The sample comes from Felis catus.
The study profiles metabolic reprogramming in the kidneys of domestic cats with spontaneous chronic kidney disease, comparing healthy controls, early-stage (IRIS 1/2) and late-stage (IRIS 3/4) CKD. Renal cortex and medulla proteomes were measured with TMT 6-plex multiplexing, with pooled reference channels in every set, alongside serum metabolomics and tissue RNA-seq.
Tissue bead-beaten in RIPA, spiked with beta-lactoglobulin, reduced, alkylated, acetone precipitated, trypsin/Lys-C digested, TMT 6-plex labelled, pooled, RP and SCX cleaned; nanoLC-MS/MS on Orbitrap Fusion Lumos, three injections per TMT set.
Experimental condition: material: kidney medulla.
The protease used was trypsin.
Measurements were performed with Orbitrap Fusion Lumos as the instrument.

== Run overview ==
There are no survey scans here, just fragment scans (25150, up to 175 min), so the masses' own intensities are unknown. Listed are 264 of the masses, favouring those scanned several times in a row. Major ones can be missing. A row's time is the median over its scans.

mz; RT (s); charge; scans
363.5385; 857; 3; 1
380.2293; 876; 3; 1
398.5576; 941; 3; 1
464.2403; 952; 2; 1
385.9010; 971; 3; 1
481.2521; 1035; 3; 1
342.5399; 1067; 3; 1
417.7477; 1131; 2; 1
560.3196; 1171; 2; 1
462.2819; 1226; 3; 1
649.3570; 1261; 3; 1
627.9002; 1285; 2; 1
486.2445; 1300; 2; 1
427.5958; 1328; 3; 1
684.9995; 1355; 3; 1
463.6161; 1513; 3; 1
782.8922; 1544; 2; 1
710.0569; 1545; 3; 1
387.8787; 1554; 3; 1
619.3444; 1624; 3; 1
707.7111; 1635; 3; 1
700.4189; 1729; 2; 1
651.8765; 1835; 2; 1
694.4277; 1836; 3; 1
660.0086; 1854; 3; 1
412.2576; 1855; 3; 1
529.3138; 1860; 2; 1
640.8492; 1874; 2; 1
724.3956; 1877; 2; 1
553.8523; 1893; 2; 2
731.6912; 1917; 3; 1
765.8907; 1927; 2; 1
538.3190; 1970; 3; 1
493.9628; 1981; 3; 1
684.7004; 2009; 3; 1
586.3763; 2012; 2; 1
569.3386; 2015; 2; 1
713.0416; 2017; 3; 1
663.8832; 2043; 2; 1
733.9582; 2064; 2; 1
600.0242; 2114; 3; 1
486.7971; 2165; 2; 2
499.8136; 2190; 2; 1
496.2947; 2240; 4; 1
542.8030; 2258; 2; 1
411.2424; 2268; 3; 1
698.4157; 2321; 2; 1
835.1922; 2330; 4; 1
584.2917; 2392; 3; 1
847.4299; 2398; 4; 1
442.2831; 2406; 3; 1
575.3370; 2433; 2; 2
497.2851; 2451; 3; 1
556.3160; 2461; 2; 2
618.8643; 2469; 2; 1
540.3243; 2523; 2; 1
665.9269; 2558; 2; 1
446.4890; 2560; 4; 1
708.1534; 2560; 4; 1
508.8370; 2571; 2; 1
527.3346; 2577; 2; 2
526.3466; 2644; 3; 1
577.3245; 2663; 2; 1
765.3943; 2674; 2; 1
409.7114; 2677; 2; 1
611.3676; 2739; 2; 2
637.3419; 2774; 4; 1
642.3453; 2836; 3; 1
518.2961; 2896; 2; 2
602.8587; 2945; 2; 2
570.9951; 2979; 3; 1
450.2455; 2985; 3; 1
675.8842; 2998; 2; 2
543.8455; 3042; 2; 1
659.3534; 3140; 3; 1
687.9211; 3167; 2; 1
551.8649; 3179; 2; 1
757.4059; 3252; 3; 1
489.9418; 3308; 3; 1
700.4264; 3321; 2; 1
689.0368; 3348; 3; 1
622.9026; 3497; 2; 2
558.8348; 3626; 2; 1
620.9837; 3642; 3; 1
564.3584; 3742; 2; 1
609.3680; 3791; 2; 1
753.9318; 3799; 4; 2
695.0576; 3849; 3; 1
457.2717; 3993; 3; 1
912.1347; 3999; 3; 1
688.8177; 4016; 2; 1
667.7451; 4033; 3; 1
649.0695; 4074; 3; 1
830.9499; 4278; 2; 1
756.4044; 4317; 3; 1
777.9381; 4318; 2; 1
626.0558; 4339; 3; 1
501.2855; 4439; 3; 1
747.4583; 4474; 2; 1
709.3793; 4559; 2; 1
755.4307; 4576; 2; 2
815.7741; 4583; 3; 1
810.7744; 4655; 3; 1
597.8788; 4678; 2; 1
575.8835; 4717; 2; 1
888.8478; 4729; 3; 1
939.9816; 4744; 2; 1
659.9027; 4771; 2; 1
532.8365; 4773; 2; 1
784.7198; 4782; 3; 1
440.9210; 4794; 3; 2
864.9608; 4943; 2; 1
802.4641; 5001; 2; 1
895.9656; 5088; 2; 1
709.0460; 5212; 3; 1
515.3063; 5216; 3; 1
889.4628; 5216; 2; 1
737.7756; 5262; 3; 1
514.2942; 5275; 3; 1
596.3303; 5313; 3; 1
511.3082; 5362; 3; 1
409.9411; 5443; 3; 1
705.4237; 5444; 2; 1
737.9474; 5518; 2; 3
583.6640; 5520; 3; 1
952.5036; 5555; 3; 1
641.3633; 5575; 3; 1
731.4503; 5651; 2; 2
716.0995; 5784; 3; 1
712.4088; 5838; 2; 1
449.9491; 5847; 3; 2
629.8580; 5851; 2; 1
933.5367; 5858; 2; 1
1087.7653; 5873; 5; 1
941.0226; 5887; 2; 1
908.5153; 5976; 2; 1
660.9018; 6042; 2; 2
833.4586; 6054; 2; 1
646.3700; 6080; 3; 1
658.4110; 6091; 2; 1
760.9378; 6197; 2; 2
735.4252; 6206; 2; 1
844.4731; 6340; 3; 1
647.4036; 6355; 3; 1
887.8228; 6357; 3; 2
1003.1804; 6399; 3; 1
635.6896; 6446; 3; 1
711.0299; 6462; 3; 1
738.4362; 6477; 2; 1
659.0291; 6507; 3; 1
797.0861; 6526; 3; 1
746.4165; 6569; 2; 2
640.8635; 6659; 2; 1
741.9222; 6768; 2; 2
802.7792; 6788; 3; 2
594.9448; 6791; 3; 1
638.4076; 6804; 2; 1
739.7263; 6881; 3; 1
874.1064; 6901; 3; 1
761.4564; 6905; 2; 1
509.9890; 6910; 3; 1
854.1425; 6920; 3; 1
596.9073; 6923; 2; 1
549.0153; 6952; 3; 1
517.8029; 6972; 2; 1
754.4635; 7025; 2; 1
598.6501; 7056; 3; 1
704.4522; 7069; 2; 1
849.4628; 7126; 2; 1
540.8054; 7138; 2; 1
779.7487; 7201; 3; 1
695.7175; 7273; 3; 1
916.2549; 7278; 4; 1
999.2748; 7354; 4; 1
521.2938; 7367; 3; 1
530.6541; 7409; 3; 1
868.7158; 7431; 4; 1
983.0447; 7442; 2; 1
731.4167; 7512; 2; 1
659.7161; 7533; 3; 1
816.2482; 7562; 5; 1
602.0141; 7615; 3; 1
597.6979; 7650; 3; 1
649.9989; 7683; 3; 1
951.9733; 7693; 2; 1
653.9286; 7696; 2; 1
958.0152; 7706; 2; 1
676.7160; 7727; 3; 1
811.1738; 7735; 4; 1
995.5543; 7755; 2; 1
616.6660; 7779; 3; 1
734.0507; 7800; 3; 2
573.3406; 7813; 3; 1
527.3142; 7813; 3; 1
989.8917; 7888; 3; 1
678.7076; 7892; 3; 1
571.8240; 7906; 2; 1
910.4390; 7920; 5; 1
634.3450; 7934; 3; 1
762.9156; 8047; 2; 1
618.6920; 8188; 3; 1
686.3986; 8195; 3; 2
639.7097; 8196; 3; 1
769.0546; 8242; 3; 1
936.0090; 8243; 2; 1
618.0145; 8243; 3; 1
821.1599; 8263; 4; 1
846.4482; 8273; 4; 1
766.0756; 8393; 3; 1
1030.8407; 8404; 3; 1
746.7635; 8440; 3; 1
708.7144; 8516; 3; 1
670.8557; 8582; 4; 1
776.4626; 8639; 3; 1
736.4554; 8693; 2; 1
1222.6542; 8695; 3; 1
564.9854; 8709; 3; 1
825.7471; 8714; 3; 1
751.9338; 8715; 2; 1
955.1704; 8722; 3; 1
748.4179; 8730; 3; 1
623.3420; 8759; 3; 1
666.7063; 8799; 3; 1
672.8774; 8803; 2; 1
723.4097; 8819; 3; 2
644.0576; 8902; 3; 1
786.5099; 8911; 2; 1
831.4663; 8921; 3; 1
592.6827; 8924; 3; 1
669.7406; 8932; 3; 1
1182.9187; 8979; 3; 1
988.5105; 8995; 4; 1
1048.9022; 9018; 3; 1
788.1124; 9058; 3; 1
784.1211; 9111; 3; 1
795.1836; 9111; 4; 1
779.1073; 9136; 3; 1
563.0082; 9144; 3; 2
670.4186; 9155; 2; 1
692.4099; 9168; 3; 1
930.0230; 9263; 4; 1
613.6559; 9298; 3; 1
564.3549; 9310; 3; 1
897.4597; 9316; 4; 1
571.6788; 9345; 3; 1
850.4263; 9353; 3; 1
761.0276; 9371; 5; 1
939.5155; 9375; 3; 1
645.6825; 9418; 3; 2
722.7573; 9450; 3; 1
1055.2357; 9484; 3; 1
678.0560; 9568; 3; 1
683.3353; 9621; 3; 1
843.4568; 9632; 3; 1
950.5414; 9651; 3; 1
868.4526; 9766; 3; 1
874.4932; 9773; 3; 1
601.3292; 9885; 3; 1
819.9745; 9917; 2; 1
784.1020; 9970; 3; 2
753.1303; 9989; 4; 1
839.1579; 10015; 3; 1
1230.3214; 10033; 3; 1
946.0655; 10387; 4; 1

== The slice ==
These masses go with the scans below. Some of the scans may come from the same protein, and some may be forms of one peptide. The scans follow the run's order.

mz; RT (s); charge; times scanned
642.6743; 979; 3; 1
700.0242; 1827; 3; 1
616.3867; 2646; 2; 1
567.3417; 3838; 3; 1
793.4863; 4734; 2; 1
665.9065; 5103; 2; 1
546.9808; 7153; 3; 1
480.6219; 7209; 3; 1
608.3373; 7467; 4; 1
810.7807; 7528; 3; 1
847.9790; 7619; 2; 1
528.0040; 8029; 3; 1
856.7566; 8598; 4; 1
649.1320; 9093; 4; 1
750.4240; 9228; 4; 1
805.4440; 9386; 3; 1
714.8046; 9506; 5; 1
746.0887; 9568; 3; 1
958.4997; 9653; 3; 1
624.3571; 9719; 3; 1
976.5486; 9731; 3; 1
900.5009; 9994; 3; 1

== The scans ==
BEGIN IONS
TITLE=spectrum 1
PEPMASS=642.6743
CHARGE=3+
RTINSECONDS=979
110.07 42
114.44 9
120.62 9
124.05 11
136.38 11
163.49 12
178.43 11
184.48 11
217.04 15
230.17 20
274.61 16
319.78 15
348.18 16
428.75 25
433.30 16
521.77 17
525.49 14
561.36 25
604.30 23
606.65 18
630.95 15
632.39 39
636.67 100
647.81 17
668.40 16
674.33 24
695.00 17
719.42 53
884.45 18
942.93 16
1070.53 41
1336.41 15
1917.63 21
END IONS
Assigned peaks: {"y2 +GK[TMT6plex]": 433.30, "y3 +Q": 561.36, "y4 +A": 632.39, "y5 +S": 719.42, "y6^2 +H": 428.75, "y8^2 +GE": 521.77, "b4": 668.40, "b8": 1070.53, "b9^2 +H": 604.30, "b10^2 +S": 647.81, "b11-H2O^2": 674.33, "p-H2O^3": 636.67, "imm H": 110.07, "tag ion": 230.17}
Candidate sequences: {"[TMT6plex]-TISHESGEHSAQGK[TMT6plex]": 0.99}

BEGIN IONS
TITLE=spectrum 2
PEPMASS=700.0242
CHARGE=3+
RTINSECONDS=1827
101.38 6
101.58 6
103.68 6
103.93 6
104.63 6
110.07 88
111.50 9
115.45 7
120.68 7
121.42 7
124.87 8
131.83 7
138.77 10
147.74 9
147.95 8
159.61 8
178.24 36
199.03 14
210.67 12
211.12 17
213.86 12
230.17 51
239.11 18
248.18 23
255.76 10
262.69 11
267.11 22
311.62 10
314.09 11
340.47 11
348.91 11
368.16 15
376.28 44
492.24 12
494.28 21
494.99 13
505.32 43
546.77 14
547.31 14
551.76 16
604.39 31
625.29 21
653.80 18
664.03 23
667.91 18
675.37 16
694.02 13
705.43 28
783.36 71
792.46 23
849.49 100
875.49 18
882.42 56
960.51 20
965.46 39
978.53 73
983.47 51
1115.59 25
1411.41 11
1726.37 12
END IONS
Assigned peaks: {"y1 +K[TMT6plex]": 376.28, "y2 +E": 505.32, "y3 +V": 604.39, "y4 +T": 705.43, "y5 +S": 792.46, "y6 +G": 849.49, "y7 +E": 978.53, "y8 +H": 1115.59, "b2 +[TMT6plex]-YT": 494.28, "b4 +C[Carbamidomethyl]Q[Deamidated]": 783.36, "b5 +V": 882.42, "b6 +T": 983.47, "b8^2 +HE": 625.29, "b9^2 +G": 653.80, "y7-H2O": 960.51, "b6-H2O": 965.46, "b7-H2O^2": 551.76, "p-H2O^3": 694.02, "int TH-CO": 211.12, "int TH": 239.11, "int HE": 267.11, "int THE": 368.16, "imm H": 110.07, "tag ion": 230.17}
Candidate sequences: {"[TMT6plex]-YTC[Carbamidomethyl]Q[Deamidated]VTHEGSTVEK[TMT6plex]": 0.99}

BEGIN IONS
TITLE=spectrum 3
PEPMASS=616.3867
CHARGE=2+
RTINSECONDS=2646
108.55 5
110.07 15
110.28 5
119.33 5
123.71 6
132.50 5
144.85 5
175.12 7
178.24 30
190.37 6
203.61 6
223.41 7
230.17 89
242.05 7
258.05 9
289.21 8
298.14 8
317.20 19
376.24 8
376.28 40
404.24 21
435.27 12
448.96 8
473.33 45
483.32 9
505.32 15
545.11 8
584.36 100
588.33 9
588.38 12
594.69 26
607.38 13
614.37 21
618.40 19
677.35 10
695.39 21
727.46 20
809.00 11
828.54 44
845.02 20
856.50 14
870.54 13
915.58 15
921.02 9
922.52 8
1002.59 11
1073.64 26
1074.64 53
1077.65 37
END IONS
Assigned peaks: {"y1 +K[TMT6plex]": 376.28, "y2 +E": 505.32, "y3 +I": 618.40, "y5 +PL": 828.54, "y6 +S": 915.58, "b1 +[TMT6plex]-S": 317.20, "b2 +S": 404.24, "b4 +PL": 614.37, "b5 +I": 727.46, "b6 +E": 856.50, "a1": 289.21, "p-H2O^2": 607.38, "tag ion": 230.17}
Candidate sequences: {"[TMT6plex]-SSPLIEK[TMT6plex]": 0.98}

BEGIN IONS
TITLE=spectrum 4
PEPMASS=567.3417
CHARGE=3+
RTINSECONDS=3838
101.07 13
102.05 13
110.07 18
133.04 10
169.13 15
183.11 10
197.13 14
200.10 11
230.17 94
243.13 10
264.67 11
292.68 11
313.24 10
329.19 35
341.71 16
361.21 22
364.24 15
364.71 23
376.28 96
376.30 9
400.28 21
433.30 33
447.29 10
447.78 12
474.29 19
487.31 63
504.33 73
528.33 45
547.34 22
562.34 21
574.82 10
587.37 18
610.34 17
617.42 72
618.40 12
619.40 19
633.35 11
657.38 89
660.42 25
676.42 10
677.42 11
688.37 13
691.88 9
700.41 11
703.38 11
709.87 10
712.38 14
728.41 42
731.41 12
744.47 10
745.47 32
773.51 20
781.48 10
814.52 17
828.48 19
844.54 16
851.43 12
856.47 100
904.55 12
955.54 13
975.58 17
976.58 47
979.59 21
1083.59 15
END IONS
Assigned peaks: {"y1 +K[TMT6plex]": 376.28, "y2 +Q": 504.33, "y3 +L": 617.42, "y4 +Q": 745.47, "y5 +V": 844.54, "b2 +[TMT6plex]-GI": 400.28, "b3 +Q": 528.33, "b4 +E": 657.38, "b5 +A": 728.41, "b6 +Q": 856.47, "b7 +V": 955.54, "b8 +Q": 1083.59, "y2-NH3": 487.31, "a6": 828.48, "int AQ": 200.10, "imm Q": 101.07, "imm E": 102.05, "tag ion": 230.17}
Candidate sequences: {"[TMT6plex]-GIQEAQVQLQK[TMT6plex]": 0.99}

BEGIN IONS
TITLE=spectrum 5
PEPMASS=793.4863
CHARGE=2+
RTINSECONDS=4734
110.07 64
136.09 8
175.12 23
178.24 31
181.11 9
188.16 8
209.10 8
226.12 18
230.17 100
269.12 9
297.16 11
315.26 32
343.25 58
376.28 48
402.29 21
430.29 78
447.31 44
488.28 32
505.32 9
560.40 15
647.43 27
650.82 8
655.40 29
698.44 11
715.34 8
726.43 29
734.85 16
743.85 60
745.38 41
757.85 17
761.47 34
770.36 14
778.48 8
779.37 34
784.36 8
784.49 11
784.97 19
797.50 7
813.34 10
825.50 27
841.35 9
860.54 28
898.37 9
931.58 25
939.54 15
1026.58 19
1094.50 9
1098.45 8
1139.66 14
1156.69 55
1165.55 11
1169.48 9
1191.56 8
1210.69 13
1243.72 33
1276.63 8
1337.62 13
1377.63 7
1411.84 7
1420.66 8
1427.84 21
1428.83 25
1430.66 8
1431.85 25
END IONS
Assigned peaks: {"y1 +K[TMT6plex]": 376.28, "y2 +A": 447.31, "y3 +I": 560.40, "y4 +S": 647.43, "y5 +N": 761.47, "y6 +V": 860.54, "y7 +A": 931.58, "y9 +PQ": 1156.69, "y10 +S": 1243.72, "b1 +[TMT6plex]-L": 343.25, "b2 +S": 430.29, "b4 +PQ": 655.40, "b5 +A": 726.43, "b6 +V": 825.50, "b7 +N": 939.54, "b8 +S": 1026.58, "b9 +I": 1139.66, "b10 +A": 1210.69, "a1": 315.26, "a2": 402.29, "a5": 698.44, "p-H2O^2": 784.49, "p-NH3^2": 784.97, "int PQ": 226.12, "int PQA": 297.16, "tag ion": 230.17}
Candidate sequences: {"[TMT6plex]-LSPQAVNSIAK[TMT6plex]": 0.99}

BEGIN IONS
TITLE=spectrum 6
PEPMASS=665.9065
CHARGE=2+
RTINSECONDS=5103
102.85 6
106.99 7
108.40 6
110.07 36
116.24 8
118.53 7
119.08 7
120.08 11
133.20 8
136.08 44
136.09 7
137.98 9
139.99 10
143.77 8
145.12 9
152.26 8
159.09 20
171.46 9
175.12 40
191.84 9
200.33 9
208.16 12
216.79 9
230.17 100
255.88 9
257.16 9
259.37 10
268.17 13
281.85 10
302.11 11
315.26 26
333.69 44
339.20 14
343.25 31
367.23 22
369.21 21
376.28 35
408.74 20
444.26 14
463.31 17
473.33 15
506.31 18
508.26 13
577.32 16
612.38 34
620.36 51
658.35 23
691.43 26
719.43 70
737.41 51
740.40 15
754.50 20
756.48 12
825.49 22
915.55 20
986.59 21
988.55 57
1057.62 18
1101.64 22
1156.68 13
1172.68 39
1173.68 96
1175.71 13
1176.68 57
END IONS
Assigned peaks: {"y1 +R": 175.12, "y6": 612.38, "y8 +NV": 825.49, "y9 +Y": 988.55, "b1 +[TMT6plex]-I": 343.25, "b2 +Y": 506.31, "b3 +N": 620.36, "b4 +V": 719.43, "b6 +PV": 915.55, "b7 +A": 986.59, "b8 +A": 1057.62, "y2-NH3": 257.16, "a1": 315.26, "a4": 691.43, "int PVA": 268.17, "int PVAA": 339.20, "imm Y": 136.08, "tag ion": 230.17}
Candidate sequences: {"[TMT6plex]-IYNVPVAAVR": 0.99}

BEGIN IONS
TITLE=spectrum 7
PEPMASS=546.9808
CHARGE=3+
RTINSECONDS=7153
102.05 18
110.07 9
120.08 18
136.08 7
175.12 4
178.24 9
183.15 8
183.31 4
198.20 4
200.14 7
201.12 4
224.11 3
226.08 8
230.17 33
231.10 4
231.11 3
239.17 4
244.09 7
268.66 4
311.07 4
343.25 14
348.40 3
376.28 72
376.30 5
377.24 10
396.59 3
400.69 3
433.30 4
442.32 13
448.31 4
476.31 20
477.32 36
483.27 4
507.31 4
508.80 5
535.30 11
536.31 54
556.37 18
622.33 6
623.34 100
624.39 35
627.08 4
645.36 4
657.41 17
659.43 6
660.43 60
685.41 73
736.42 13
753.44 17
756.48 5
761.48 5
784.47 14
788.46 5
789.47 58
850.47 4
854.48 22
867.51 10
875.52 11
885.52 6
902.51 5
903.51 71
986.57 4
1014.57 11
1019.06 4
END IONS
Assigned peaks: {"y1 +K[TMT6plex]": 376.28, "y2 +C[Carbamidomethyl]": 536.31, "y2^2": 268.66, "y3 +S": 623.34, "y4 +I": 736.42, "y5 +N": 850.47, "b1 +[TMT6plex]-F": 377.24, "b2 +V": 476.31, "b4 +AL": 660.43, "b5 +E": 789.47, "b6 +N": 903.51, "a2": 448.31, "a5": 761.48, "a6": 875.52, "int IS": 201.12, "int EN-H2O": 226.08, "int EN": 244.09, "imm E": 102.05, "imm F": 120.08, "tag ion": 230.17}
Candidate sequences: {"[TMT6plex]-FVALENISC[Carbamidomethyl]K[TMT6plex]": 0.99}

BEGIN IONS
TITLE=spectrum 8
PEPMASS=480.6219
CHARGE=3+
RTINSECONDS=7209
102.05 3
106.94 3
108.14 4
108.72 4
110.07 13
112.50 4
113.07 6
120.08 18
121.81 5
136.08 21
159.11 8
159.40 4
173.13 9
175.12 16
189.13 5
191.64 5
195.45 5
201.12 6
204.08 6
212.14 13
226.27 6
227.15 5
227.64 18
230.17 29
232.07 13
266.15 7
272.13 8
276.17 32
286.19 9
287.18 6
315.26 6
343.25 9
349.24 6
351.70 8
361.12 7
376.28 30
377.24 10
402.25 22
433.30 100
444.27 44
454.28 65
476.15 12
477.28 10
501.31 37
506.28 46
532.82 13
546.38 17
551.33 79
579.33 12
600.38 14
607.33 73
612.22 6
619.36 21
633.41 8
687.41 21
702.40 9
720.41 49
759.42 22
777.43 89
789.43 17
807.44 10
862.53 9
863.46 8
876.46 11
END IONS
Assigned peaks: {"y1 +K[TMT6plex]": 376.28, "y2 +G": 433.30, "y3 +L": 546.38, "y4 +S": 633.41, "b2 +[TMT6plex]-VD": 444.27, "b3 +Y": 607.33, "b4 +L": 720.41, "b5 +S": 807.44, "b4-H2O": 702.40, "b5-H2O": 789.43, "b6-H2O": 876.46, "a3": 579.33, "imm Y": 136.08, "tag ion": 230.17}
Candidate sequences: {"[TMT6plex]-VDYLSSLGK[TMT6plex]": 0.99}

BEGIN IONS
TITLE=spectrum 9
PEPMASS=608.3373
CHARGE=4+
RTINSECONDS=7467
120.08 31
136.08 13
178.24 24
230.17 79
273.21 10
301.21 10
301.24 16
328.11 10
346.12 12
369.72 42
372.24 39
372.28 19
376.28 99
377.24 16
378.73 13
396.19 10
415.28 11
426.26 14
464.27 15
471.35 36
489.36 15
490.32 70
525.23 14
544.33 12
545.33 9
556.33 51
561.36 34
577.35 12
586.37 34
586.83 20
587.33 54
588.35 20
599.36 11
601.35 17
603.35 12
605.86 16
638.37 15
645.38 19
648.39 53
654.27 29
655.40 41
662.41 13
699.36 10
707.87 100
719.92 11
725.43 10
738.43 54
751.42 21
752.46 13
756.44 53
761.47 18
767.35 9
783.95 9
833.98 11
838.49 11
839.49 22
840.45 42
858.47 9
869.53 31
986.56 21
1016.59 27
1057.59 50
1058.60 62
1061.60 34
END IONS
Assigned peaks: {"y1 +K[TMT6plex]": 376.28, "y2 +N": 490.32, "y3 +A": 561.36, "y4 +S": 648.39, "y5 +L": 761.47, "y11^2": 707.87, "b1 +[TMT6plex]-A": 301.21, "b2 +A": 372.24, "b4 +PS": 556.33, "b5 +V": 655.40, "b6 +T": 756.44, "b7 +L": 869.53, "b8 +F": 1016.59, "y3-NH3": 544.33, "y11-NH3^2": 699.36, "b6-H2O": 738.43, "a1": 273.21, "int PPSN": 396.19, "int PPSNE": 525.23, "int PPSNEE": 654.27, "imm F": 120.08, "tag ion": 230.17}
Candidate sequences: {"[TMT6plex]-AAPSVTLFPPSNEELSANK[TMT6plex]": 0.99}

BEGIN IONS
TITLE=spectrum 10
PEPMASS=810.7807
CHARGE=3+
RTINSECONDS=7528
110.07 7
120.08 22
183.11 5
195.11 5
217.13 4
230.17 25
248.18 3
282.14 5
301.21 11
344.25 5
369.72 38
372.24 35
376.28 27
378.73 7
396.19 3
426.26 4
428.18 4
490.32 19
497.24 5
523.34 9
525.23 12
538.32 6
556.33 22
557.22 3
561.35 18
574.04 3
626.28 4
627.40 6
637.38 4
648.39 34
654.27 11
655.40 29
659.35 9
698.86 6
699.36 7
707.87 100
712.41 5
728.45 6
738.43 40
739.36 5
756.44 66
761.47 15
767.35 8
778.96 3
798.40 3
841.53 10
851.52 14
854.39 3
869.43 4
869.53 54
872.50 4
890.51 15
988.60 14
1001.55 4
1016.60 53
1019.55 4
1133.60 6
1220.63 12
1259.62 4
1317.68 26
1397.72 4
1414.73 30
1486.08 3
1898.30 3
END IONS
Same neutral mass as scan 9, in a different charge state. Recurring here: scan 9's b7, b8, y1, y2, y3, y4, y5 and y11^2.
Assigned peaks: {"y1 +K[TMT6plex]": 376.28, "y2 +N": 490.32, "y3 +A": 561.35, "y4 +S": 648.39, "y5 +L": 761.47, "y6 +E": 890.51, "y7 +E": 1019.55, "y8 +N": 1133.60, "y9 +S": 1220.63, "y10 +P": 1317.68, "y10^2": 659.35, "y11 +P": 1414.73, "y11^2": 707.87, "b1 +[TMT6plex]-A": 301.21, "b2 +A": 372.24, "b4 +PS": 556.33, "b5 +V": 655.40, "b6 +T": 756.44, "b7 +L": 869.53, "b8 +F": 1016.60, "y6-H2O": 872.50, "y7-H2O": 1001.55, "y11-H2O^2": 698.86, "y11-NH3^2": 699.36, "b4-H2O": 538.32, "b5-H2O": 637.38, "b6-H2O": 738.43, "b7-H2O": 851.52, "a2": 344.25, "a5": 627.40, "a6": 728.45, "a7": 841.53, "a8": 988.60, "int PP": 195.11, "int PPS": 282.14, "int PPSN": 396.19, "int PSNE": 428.18, "int PPSNE": 525.23, "int PSNEE": 557.22, "int PPSNEE": 654.27, "imm F": 120.08, "tag ion": 230.17}
Candidate sequences: {"[TMT6plex]-AAPSVTLFPPSNEELSANK[TMT6plex]": 0.99}

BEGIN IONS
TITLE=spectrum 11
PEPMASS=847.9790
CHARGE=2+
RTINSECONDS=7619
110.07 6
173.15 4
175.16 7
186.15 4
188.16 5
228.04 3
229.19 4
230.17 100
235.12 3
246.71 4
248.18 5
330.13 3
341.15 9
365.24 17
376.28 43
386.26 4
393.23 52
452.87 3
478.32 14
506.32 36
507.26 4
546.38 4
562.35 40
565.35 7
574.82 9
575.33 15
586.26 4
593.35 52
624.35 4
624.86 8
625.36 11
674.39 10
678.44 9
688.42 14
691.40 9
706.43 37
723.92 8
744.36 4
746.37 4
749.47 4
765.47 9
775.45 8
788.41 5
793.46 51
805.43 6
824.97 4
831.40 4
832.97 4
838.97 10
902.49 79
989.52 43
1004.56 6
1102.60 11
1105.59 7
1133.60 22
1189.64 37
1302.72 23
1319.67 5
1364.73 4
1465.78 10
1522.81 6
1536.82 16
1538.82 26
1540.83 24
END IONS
Assigned peaks: {"y1 +K[TMT6plex]": 376.28, "y2 +W": 562.35, "y3 +E": 691.40, "y4 +N": 805.43, "y5 +P": 902.49, "y6 +S": 989.52, "y7 +L": 1102.60, "y8 +S": 1189.64, "y9 +L": 1302.72, "b1 +[TMT6plex]-Y": 393.23, "b2 +L": 506.32, "b3 +S": 593.35, "b4 +L": 706.43, "b5 +S": 793.46, "b7 +PN": 1004.56, "b8 +E": 1133.60, "b9 +W": 1319.67, "y4-NH3": 788.41, "b4-H2O": 688.42, "b5-H2O": 775.45, "a1": 365.24, "a2": 478.32, "a3": 565.35, "a4": 678.44, "a5": 765.47, "p-H2O^2": 838.97, "int PNE": 341.15, "tag ion": 230.17}
Candidate sequences: {"[TMT6plex]-YLSLSPNEWK[TMT6plex]": 0.99}

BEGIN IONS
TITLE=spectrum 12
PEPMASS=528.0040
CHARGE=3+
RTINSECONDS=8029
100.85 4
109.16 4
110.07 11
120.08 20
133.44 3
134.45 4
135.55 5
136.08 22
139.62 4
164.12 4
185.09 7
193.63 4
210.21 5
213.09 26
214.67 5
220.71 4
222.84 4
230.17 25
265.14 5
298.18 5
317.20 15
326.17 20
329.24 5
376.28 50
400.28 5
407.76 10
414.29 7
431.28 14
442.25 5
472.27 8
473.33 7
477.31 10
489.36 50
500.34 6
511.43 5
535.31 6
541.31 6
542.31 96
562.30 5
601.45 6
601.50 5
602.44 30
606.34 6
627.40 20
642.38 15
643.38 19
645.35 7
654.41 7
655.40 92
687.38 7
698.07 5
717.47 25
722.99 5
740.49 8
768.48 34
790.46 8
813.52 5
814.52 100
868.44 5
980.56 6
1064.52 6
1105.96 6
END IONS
Assigned peaks: {"y1 +K[TMT6plex]": 376.28, "y2 +L": 489.36, "y3 +I": 602.44, "y4 +D": 717.47, "y5 +P": 814.52, "y5^2": 407.76, "b1 +[TMT6plex]-S": 317.20, "b3 +PQ": 542.31, "b4 +I": 655.40, "b5 +L": 768.48, "b7 +PD": 980.56, "a4": 627.40, "a5": 740.49, "int PD-CO": 185.09, "int PD": 213.09, "int LPD": 326.17, "tag ion": 230.17}
Candidate sequences: {"[TMT6plex]-SPQILPDILK[TMT6plex]": 0.99}

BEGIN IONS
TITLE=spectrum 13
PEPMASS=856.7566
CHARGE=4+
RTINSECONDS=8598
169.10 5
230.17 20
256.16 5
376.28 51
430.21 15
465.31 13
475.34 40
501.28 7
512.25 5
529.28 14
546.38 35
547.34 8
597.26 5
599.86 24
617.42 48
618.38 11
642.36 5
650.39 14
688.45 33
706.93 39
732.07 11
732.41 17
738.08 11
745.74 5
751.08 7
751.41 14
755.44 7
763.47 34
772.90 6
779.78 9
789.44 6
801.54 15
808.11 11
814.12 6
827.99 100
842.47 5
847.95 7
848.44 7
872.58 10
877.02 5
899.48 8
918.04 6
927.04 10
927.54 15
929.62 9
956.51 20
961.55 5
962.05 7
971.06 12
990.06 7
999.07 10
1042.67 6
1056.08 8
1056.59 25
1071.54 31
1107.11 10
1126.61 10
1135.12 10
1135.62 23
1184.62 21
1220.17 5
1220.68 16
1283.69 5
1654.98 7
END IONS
Assigned peaks: {"y1 +K[TMT6plex]": 376.28, "y2 +V": 475.34, "y3 +A": 546.38, "y4 +A": 617.42, "y5 +A": 688.45, "y6 +L": 801.54, "y7 +A": 872.58, "y9 +GL": 1042.67, "b5": 929.62, "b5^2": 465.31, "b8^2 +PGD": 599.86, "b9^2 +T": 650.39, "b10^2 +I": 706.93, "b11^2 +I": 763.47, "b12 +E": 1654.98, "b12^2": 827.99, "b14^2 +PT": 927.04, "b16^2 +SG": 999.07, "b17^2 +N": 1056.08, "b19^2 +TG": 1135.12, "b21^2 +IG": 1220.17, "b14-H2O^2": 918.04, "b15-H2O^2": 961.55, "b15-NH3^2": 962.05, "b16-H2O^2": 990.06, "b19-NH3^2": 1126.61, "int ALA": 256.16, "tag ion": 230.17, "b14^2+i": 927.54, "b19^2+i": 1135.62}
Candidate sequences: {"[TMT6plex]-AGTLK[TMT6plex]PGDTIIEPTSGNTGIGLALAAAVK[TMT6plex]": 0.99}

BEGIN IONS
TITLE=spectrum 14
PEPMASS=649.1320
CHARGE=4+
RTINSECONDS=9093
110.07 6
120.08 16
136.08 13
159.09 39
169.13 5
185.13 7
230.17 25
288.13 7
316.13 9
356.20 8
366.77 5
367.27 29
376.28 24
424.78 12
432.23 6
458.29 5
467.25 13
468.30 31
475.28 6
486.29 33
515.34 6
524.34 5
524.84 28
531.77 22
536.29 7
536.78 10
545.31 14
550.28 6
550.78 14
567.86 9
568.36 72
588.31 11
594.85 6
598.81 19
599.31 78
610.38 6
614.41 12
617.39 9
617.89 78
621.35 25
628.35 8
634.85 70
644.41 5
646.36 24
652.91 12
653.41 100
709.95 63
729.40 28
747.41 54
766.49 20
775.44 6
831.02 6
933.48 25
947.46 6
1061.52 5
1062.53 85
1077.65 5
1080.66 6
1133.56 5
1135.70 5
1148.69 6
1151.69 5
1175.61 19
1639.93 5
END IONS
Assigned peaks: {"y1 +K[TMT6plex]": 376.28, "y2^2 +K[TMT6plex]": 367.27, "y3^2 +D": 424.78, "y4^2 +S": 468.30, "y5^2 +L": 524.84, "y6 +S": 1135.70, "y6^2": 568.36, "y7^2 +V": 617.89, "y8^2 +A": 653.41, "y9^2 +L": 709.95, "y10^2 +I": 766.49, "y11^2 +E": 831.02, "b2 +[TMT6plex]-DS": 432.23, "b3 +I": 545.31, "b4 +T": 646.36, "b5 +T": 747.41, "b6 +W": 933.48, "b7 +E": 1062.53, "b8 +I": 1175.61, "y8-H2O^2": 644.41, "b4-H2O": 628.35, "b5-H2O": 729.40, "int LA": 185.13, "int TW": 288.13, "int WE": 316.13, "imm W": 159.09, "tag ion": 230.17}
Candidate sequences: {"[TMT6plex]-DSITTWEILAVSLSDK[TMT6plex]K[TMT6plex]": 0.99}

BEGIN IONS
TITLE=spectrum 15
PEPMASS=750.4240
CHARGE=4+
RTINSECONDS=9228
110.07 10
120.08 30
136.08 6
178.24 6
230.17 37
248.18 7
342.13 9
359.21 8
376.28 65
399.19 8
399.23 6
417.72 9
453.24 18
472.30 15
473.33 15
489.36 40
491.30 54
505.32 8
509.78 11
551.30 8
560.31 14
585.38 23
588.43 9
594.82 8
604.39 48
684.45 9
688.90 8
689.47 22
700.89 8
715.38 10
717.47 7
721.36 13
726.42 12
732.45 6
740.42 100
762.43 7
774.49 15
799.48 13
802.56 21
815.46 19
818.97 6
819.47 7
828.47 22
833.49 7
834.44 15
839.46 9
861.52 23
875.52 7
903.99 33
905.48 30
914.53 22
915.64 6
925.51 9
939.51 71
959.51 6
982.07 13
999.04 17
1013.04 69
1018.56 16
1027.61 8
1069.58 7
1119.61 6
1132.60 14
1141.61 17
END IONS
Assigned peaks: {"y1 +K[TMT6plex]": 376.28, "y2 +D": 491.30, "y3 +L": 604.39, "y4 +L": 717.47, "y5 +G": 774.49, "y6 +S": 861.52, "b1 +[TMT6plex]-E": 359.21, "b2 +L": 472.30, "b3 +L": 585.38, "b4 +V": 684.45, "b5 +D": 799.48, "b6 +C[Carbamidomethyl]": 959.51, "b8^2 +YK[TMT6plex]": 740.42, "b10^2 +PT": 839.46, "b11^2 +E": 903.99, "b12^2 +A": 939.51, "b13^2 +F": 1013.04, "b14^2 +I": 1069.58, "b16^2 +SG": 1141.61, "b16-H2O^2": 1132.60, "int PTEA": 399.19, "imm F": 120.08, "imm Y": 136.08, "tag ion": 230.17}
Candidate sequences: {"[TMT6plex]-ELLVDC[Carbamidomethyl]YK[TMT6plex]PTEAFISGLLDK[TMT6plex]": 0.99}

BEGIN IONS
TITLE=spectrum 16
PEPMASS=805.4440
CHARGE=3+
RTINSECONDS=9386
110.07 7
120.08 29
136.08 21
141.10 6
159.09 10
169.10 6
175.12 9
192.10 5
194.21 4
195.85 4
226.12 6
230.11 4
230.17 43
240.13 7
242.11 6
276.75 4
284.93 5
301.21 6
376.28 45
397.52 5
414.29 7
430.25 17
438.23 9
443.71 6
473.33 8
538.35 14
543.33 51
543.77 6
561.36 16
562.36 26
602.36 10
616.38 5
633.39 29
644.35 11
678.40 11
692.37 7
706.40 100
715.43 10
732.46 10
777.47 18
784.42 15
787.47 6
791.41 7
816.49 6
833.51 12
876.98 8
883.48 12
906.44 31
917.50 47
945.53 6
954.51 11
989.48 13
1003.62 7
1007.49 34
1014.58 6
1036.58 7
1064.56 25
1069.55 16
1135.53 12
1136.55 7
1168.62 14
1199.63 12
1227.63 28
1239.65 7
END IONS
Assigned peaks: {"y1 +K[TMT6plex]": 376.28, "y2 +W": 562.36, "y3 +A": 633.39, "y4 +V": 732.46, "y5 +T": 833.51, "y7 +GL": 1003.62, "b3 +[TMT6plex]-VC[Carbamidomethyl]L": 602.36, "b4 +I": 715.43, "b6 +SD": 917.50, "b7 +F": 1064.56, "b8 +Y": 1227.63, "a7": 1036.58, "a8": 1199.63, "int PSG": 242.11, "imm F": 120.08, "imm Y": 136.08, "imm W": 159.09, "tag ion": 230.17}
Candidate sequences: {"[TMT6plex]-VC[Carbamidomethyl]LISDFYPSGLTVAWK[TMT6plex]": 0.99}

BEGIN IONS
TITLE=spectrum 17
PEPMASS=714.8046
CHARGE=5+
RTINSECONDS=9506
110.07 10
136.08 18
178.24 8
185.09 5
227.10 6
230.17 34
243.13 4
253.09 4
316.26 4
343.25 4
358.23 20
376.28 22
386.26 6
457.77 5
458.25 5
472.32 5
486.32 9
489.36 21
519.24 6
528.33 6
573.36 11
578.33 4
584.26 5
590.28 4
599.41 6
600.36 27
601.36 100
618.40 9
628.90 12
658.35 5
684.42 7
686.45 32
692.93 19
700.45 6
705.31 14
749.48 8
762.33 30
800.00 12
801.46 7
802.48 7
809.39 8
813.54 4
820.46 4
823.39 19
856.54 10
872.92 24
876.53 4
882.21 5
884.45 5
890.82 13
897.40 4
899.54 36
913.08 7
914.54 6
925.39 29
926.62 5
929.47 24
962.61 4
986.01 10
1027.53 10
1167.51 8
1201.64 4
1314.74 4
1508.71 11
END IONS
Assigned peaks: {"y1 +K[TMT6plex]": 376.28, "y2 +L": 489.36, "y3 +E": 618.40, "y4^2 +P": 358.23, "y5 +S": 802.48, "y6 +P": 899.54, "y7^2 +K[TMT6plex]": 628.90, "y8^2 +Q": 692.93, "y9^2 +L": 749.48, "y10^2 +T": 800.00, "y11^2 +L": 856.54, "y12^2 +L": 913.08, "y13^2 +V": 962.61, "y19^3": 882.21, "b2 +[TMT6plex]-EC[Carbamidomethyl]": 519.24, "b3 +A": 590.28, "b4 +N[Deamidated]": 705.31, "b5 +G": 762.33, "b6 +Y": 925.39, "b8 +LE": 1167.51, "b11 +LLD": 1508.71, "b12^2 +H": 823.39, "b13^2 +V": 872.92, "b14^2 +L": 929.47, "b15^2 +L": 986.01, "b19^3": 890.82, "y8-NH3^2": 684.42, "b16-H2O^2": 1027.53, "a6": 897.40, "int PS": 185.09, "int PE": 227.10, "int LE": 243.13, "int DH": 253.09, "int QK[TMT6plex]": 486.32, "int LQK[TMT6plex]": 599.41, "int TLQK[TMT6plex]": 700.45, "imm H": 110.07, "imm Y": 136.08, "tag ion": 230.17}
Candidate sequences: {"[TMT6plex]-EC[Carbamidomethyl]AN[Deamidated]GYLELLDHVLLTLQK[TMT6plex]PSPELK[TMT6plex] isolated at M+1": 0.90}

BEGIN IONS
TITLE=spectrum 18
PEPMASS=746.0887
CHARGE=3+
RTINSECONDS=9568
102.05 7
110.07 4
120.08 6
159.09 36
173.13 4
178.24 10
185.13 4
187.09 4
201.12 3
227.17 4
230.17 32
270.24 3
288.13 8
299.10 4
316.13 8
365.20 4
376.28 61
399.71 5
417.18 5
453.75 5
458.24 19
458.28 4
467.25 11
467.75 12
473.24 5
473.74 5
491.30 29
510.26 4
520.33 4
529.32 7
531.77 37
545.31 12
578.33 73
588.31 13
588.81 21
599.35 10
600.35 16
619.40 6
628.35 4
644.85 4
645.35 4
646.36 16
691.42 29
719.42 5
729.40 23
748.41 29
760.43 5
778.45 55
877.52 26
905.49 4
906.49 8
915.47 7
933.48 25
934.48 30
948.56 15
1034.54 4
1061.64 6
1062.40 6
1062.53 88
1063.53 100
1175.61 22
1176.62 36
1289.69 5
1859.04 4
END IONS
Relative to scan 14, this peptide measures about 357.25 Da lighter. The peaks in common include that scan's b3, b4, b6, b7, b8 and y1. Moved by the same mass: scan 14's y6 to 778.45 (y5 here).
Assigned peaks: {"y1 +K[TMT6plex]": 376.28, "y2 +D": 491.30, "y3 +S": 578.33, "y4 +L": 691.42, "y5 +S": 778.45, "y6 +V": 877.52, "y7 +A": 948.56, "y8 +L": 1061.64, "b3 +[TMT6plex]-DSI": 545.31, "b4 +T": 646.36, "b6 +TW": 933.48, "b7 +E": 1062.53, "b8 +I": 1175.61, "y5-H2O": 760.43, "b4-H2O": 628.35, "b5-H2O": 729.40, "b6-H2O": 915.47, "a6": 905.49, "a7": 1034.54, "int SI-CO": 173.13, "int LA": 185.13, "int SI": 201.12, "int IL": 227.17, "int TW": 288.13, "int WE": 316.13, "int TWE": 417.18, "imm E": 102.05, "imm W": 159.09, "tag ion": 230.17, "b7+i": 1063.53}
Candidate sequences: {"[TMT6plex]-DSITTWEILAVSLSDK[TMT6plex]": 0.99}

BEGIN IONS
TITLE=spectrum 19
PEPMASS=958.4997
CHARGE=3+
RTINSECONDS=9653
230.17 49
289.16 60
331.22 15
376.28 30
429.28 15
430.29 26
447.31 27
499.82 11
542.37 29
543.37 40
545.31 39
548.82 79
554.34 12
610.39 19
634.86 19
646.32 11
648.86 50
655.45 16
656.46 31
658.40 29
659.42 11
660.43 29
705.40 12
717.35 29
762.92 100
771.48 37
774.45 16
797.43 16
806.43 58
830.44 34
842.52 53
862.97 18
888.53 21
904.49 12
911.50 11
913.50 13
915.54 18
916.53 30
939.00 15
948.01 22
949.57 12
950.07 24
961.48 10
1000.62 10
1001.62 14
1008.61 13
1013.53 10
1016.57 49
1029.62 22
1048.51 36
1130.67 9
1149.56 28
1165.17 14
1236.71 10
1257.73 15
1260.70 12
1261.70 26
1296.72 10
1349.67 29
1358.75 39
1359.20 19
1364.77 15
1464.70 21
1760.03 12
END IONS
Assigned peaks: {"y3 +GGR": 289.16, "y6 +ELD": 646.32, "y7 +A": 717.35, "y8 +L": 830.44, "y9 +M": 961.48, "y10 +S": 1048.51, "y11 +T": 1149.56, "y13 +SL": 1349.67, "y14 +D": 1464.70, "b9^2": 548.82, "b11 +AE": 1296.72, "b11^2": 648.86, "b12^2 +I": 705.40, "b13^2 +D": 762.92, "b14^2 +S": 806.43, "b15^2 +L": 862.97, "b16^2 +T": 913.50, "b4-NH3": 610.39, "b14-H2O^2": 797.43, "b16-H2O^2": 904.49, "b17-H2O^2": 948.01, "b18-H2O^2": 1013.53, "tag ion": 230.17}
Candidate sequences: {"[TMT6plex]-GALRPGSLDAEIDSLTSMLAELDGGR": 0.90}

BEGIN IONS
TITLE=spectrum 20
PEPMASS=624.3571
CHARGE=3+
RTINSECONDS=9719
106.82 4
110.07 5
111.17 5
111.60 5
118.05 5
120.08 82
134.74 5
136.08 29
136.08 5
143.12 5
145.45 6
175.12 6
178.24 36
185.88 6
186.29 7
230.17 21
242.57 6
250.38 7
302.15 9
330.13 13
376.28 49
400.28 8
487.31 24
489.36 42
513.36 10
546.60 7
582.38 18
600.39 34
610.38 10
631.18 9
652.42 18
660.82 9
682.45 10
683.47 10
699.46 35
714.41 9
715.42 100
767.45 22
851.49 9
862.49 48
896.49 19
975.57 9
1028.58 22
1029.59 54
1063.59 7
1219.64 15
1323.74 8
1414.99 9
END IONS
Assigned peaks: {"y1 +K[TMT6plex]": 376.28, "y2 +L": 489.36, "y3 +Y": 652.42, "y4 +D": 767.45, "y5 +E": 896.49, "b3 +[TMT6plex]-SAV": 487.31, "b4 +L": 600.39, "b5 +D": 715.42, "b6 +F": 862.49, "b7 +I": 975.57, "b9 +ED": 1219.64, "b4-H2O": 582.38, "imm F": 120.08, "imm Y": 136.08, "tag ion": 230.17}
Candidate sequences: {"[TMT6plex]-SAVLDFIEDYLK[TMT6plex]": 0.99}

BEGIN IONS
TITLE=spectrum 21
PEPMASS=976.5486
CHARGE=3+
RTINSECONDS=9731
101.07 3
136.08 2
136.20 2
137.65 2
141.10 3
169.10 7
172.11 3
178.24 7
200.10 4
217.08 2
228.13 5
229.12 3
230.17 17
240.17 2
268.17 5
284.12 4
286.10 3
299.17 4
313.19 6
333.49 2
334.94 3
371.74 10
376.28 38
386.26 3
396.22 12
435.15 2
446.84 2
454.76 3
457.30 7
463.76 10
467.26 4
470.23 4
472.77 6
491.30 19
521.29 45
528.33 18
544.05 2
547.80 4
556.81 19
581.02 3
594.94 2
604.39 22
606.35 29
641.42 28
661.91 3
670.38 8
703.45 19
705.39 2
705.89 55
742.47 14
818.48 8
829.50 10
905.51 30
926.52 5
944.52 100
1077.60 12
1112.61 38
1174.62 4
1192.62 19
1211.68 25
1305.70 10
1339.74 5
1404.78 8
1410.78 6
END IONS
Assigned peaks: {"y1 +K[TMT6plex]": 376.28, "y2 +D": 491.30, "y3 +L": 604.39, "y4 +V": 703.45, "y5 +D": 818.48, "y6 +S": 905.51, "y8 +TA": 1077.60, "y9 +D": 1192.62, "y10 +L": 1305.70, "y11 +V": 1404.78, "b2 +[TMT6plex]-GV": 386.26, "b3 +A": 457.30, "b4 +A": 528.33, "b5 +L": 641.42, "b6 +T": 742.47, "b7 +S": 829.50, "b8 +D": 944.52, "b10 +PA": 1112.61, "b11 +V": 1211.68, "b12 +Q": 1339.74, "b13 +A": 1410.78, "y9-H2O": 1174.62, "b8-H2O": 926.52, "int PA-CO": 141.10, "int PA": 169.10, "int QA-CO": 172.11, "int QA": 200.10, "int DT": 217.08, "int VQ": 228.13, "int LD": 229.12, "int PAV": 268.17, "int DPA": 284.12, "int AVQ": 299.17, "int QAI": 313.19, "int PAVQ": 396.22, "int PAVQA": 467.26, "imm Q": 101.07, "tag ion": 230.17}
Candidate sequences: {"[TMT6plex]-GVAALTSDPAVQAIVLDTASDVLDK[TMT6plex]": 0.99}

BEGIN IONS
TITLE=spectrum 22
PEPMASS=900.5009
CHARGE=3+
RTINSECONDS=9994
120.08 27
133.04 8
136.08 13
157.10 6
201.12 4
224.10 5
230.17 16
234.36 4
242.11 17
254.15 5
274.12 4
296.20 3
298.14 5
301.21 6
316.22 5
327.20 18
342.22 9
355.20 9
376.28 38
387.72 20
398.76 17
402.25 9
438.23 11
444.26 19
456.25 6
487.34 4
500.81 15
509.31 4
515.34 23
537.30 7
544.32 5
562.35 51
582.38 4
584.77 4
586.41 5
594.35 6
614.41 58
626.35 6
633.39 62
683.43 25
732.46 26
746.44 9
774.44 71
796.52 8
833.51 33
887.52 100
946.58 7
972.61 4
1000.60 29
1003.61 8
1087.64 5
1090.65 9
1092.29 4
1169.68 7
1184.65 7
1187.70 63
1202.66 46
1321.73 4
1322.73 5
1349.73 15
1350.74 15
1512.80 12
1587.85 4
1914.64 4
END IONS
Against scan 16, the neutral mass is about 285.17 Da heavier. The peaks in common include scan 16's y1, y2, y3, y4, y5 and y7. Shifted by that mass: scan 16's b3 to 887.52 (b6 here), b4 to 1000.60 (b7 here), b6 to 1202.66 (b9 here), b7 to 1349.73 (b10 here), b8 to 1512.80 (b11 here).
Assigned peaks: {"y1 +K[TMT6plex]": 376.28, "y2 +W": 562.35, "y3 +A": 633.39, "y4 +V": 732.46, "y5 +T": 833.51, "y6 +L": 946.58, "y7 +G": 1003.61, "y8 +S": 1090.65, "y9 +P": 1187.70, "y9^2": 594.35, "b1 +[TMT6plex]-A": 301.21, "b2 +T": 402.25, "b3 +L": 515.34, "b4 +V": 614.41, "b5 +C[Carbamidomethyl]": 774.44, "b6 +L": 887.52, "b7 +I": 1000.60, "b8 +S": 1087.64, "b9 +D": 1202.66, "b10 +F": 1349.73, "b11 +Y": 1512.80, "y9-H2O": 1169.68, "b9-H2O": 1184.65, "a3": 487.34, "a4": 586.41, "a5": 746.44, "a7": 972.61, "int IS": 201.12, "int PSG-H2O": 224.10, "int PSG": 242.11, "int C[Carbamidomethyl]L": 274.12, "int PSGL": 355.20, "int PSGLT": 456.25, "imm F": 120.08, "imm C(cam)": 133.04, "imm Y": 136.08, "tag ion": 230.17, "b10+i": 1350.74}
Candidate sequences: {"[TMT6plex]-ATLVC[Carbamidomethyl]LISDFYPSGLTVAWK[TMT6plex]": 0.99}

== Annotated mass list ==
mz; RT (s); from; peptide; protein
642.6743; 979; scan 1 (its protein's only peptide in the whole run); [TMT6plex]-TISHESGEHSAQGK[TMT6plex]; EMCN (rests on one peptide)
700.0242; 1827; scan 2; [TMT6plex]-YTC[Carbamidomethyl]Q[Deamidated]VTHEGSTVEK[TMT6plex]; a variant or close relative of Ig-like domain-containing protein (A0ABI7XR57)
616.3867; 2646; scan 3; [TMT6plex]-SSPLIEK[TMT6plex]; RCSD1
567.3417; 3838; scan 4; [TMT6plex]-GIQEAQVQLQK[TMT6plex]; PDXDC1
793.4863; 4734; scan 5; [TMT6plex]-LSPQAVNSIAK[TMT6plex]; SRI
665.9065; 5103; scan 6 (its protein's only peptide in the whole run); [TMT6plex]-IYNVPVAAVR; Large ribosomal subunit protein uL23m (A0ABI7W6I8) (rests on one peptide)
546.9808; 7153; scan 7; [TMT6plex]-FVALENISC[Carbamidomethyl]K[TMT6plex]; NPLOC4
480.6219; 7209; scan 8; [TMT6plex]-VDYLSSLGK[TMT6plex]; FLOT2
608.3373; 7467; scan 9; [TMT6plex]-AAPSVTLFPPSNEELSANK[TMT6plex]; a variant or close relative of Ig-like domain-containing protein (A0ABI7XR57)
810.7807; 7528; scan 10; [TMT6plex]-AAPSVTLFPPSNEELSANK[TMT6plex]; a variant or close relative of Ig-like domain-containing protein (A0ABI7XR57)
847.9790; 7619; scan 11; [TMT6plex]-YLSLSPNEWK[TMT6plex]; Ig-like domain-containing protein (A0ABI7XR57)
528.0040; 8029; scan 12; [TMT6plex]-SPQILPDILK[TMT6plex]; CBS
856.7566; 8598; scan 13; [TMT6plex]-AGTLK[TMT6plex]PGDTIIEPTSGNTGIGLALAAAVK[TMT6plex]; CBS
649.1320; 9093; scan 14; [TMT6plex]-DSITTWEILAVSLSDK[TMT6plex]K[TMT6plex]; C3 of Bos taurus, a contaminant
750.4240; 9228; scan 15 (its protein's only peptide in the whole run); [TMT6plex]-ELLVDC[Carbamidomethyl]YK[TMT6plex]PTEAFISGLLDK[TMT6plex]; PPP1R14B (rests on one peptide)
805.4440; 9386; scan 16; [TMT6plex]-VC[Carbamidomethyl]LISDFYPSGLTVAWK[TMT6plex]; Ig-like domain-containing protein (A0ABI7XR57)
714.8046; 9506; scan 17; [TMT6plex]-EC[Carbamidomethyl]AN[Deamidated]GYLELLDHVLLTLQK[TMT6plex]PSPELK[TMT6plex] isolated at M+1; TLN1
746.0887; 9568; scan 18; [TMT6plex]-DSITTWEILAVSLSDK[TMT6plex]; C3 of Bos taurus, a contaminant
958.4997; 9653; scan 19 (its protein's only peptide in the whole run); [TMT6plex]-GALRPGSLDAEIDSLTSMLAELDGGR; TRIP6 (rests on one peptide)
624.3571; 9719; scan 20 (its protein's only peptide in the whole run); [TMT6plex]-SAVLDFIEDYLK[TMT6plex]; STX18 (rests on one peptide)
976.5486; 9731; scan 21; [TMT6plex]-GVAALTSDPAVQAIVLDTASDVLDK[TMT6plex]; TLN1
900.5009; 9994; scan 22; [TMT6plex]-ATLVC[Carbamidomethyl]LISDFYPSGLTVAWK[TMT6plex]; Ig-like domain-containing protein (A0ABI7XR57)

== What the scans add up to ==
- Scans 2, 9, 10, 11, 16 and 22: 5 peptides of Ig-like domain-containing protein (A0ABI7XR57) or of its close relatives.
- Scans 12 and 13: 2 peptides of Cystathionine beta-synthase (CBS, A0ABI7ZK01). These scans cover residues 312-321 and 372-400 of its 830 residues.
- Scans 14 and 18: 2 peptides of Complement C3 (C3, Q2UVX4, Bos taurus), a common contaminant. These scans cover residues 796-812 of its 1661 residues.
- Scans 17 and 21: 2 peptides of Talin 1 (TLN1, A0ABI7X3T2). These scans cover residues 1137-1161 and 2242-2266 of its 2541 residues.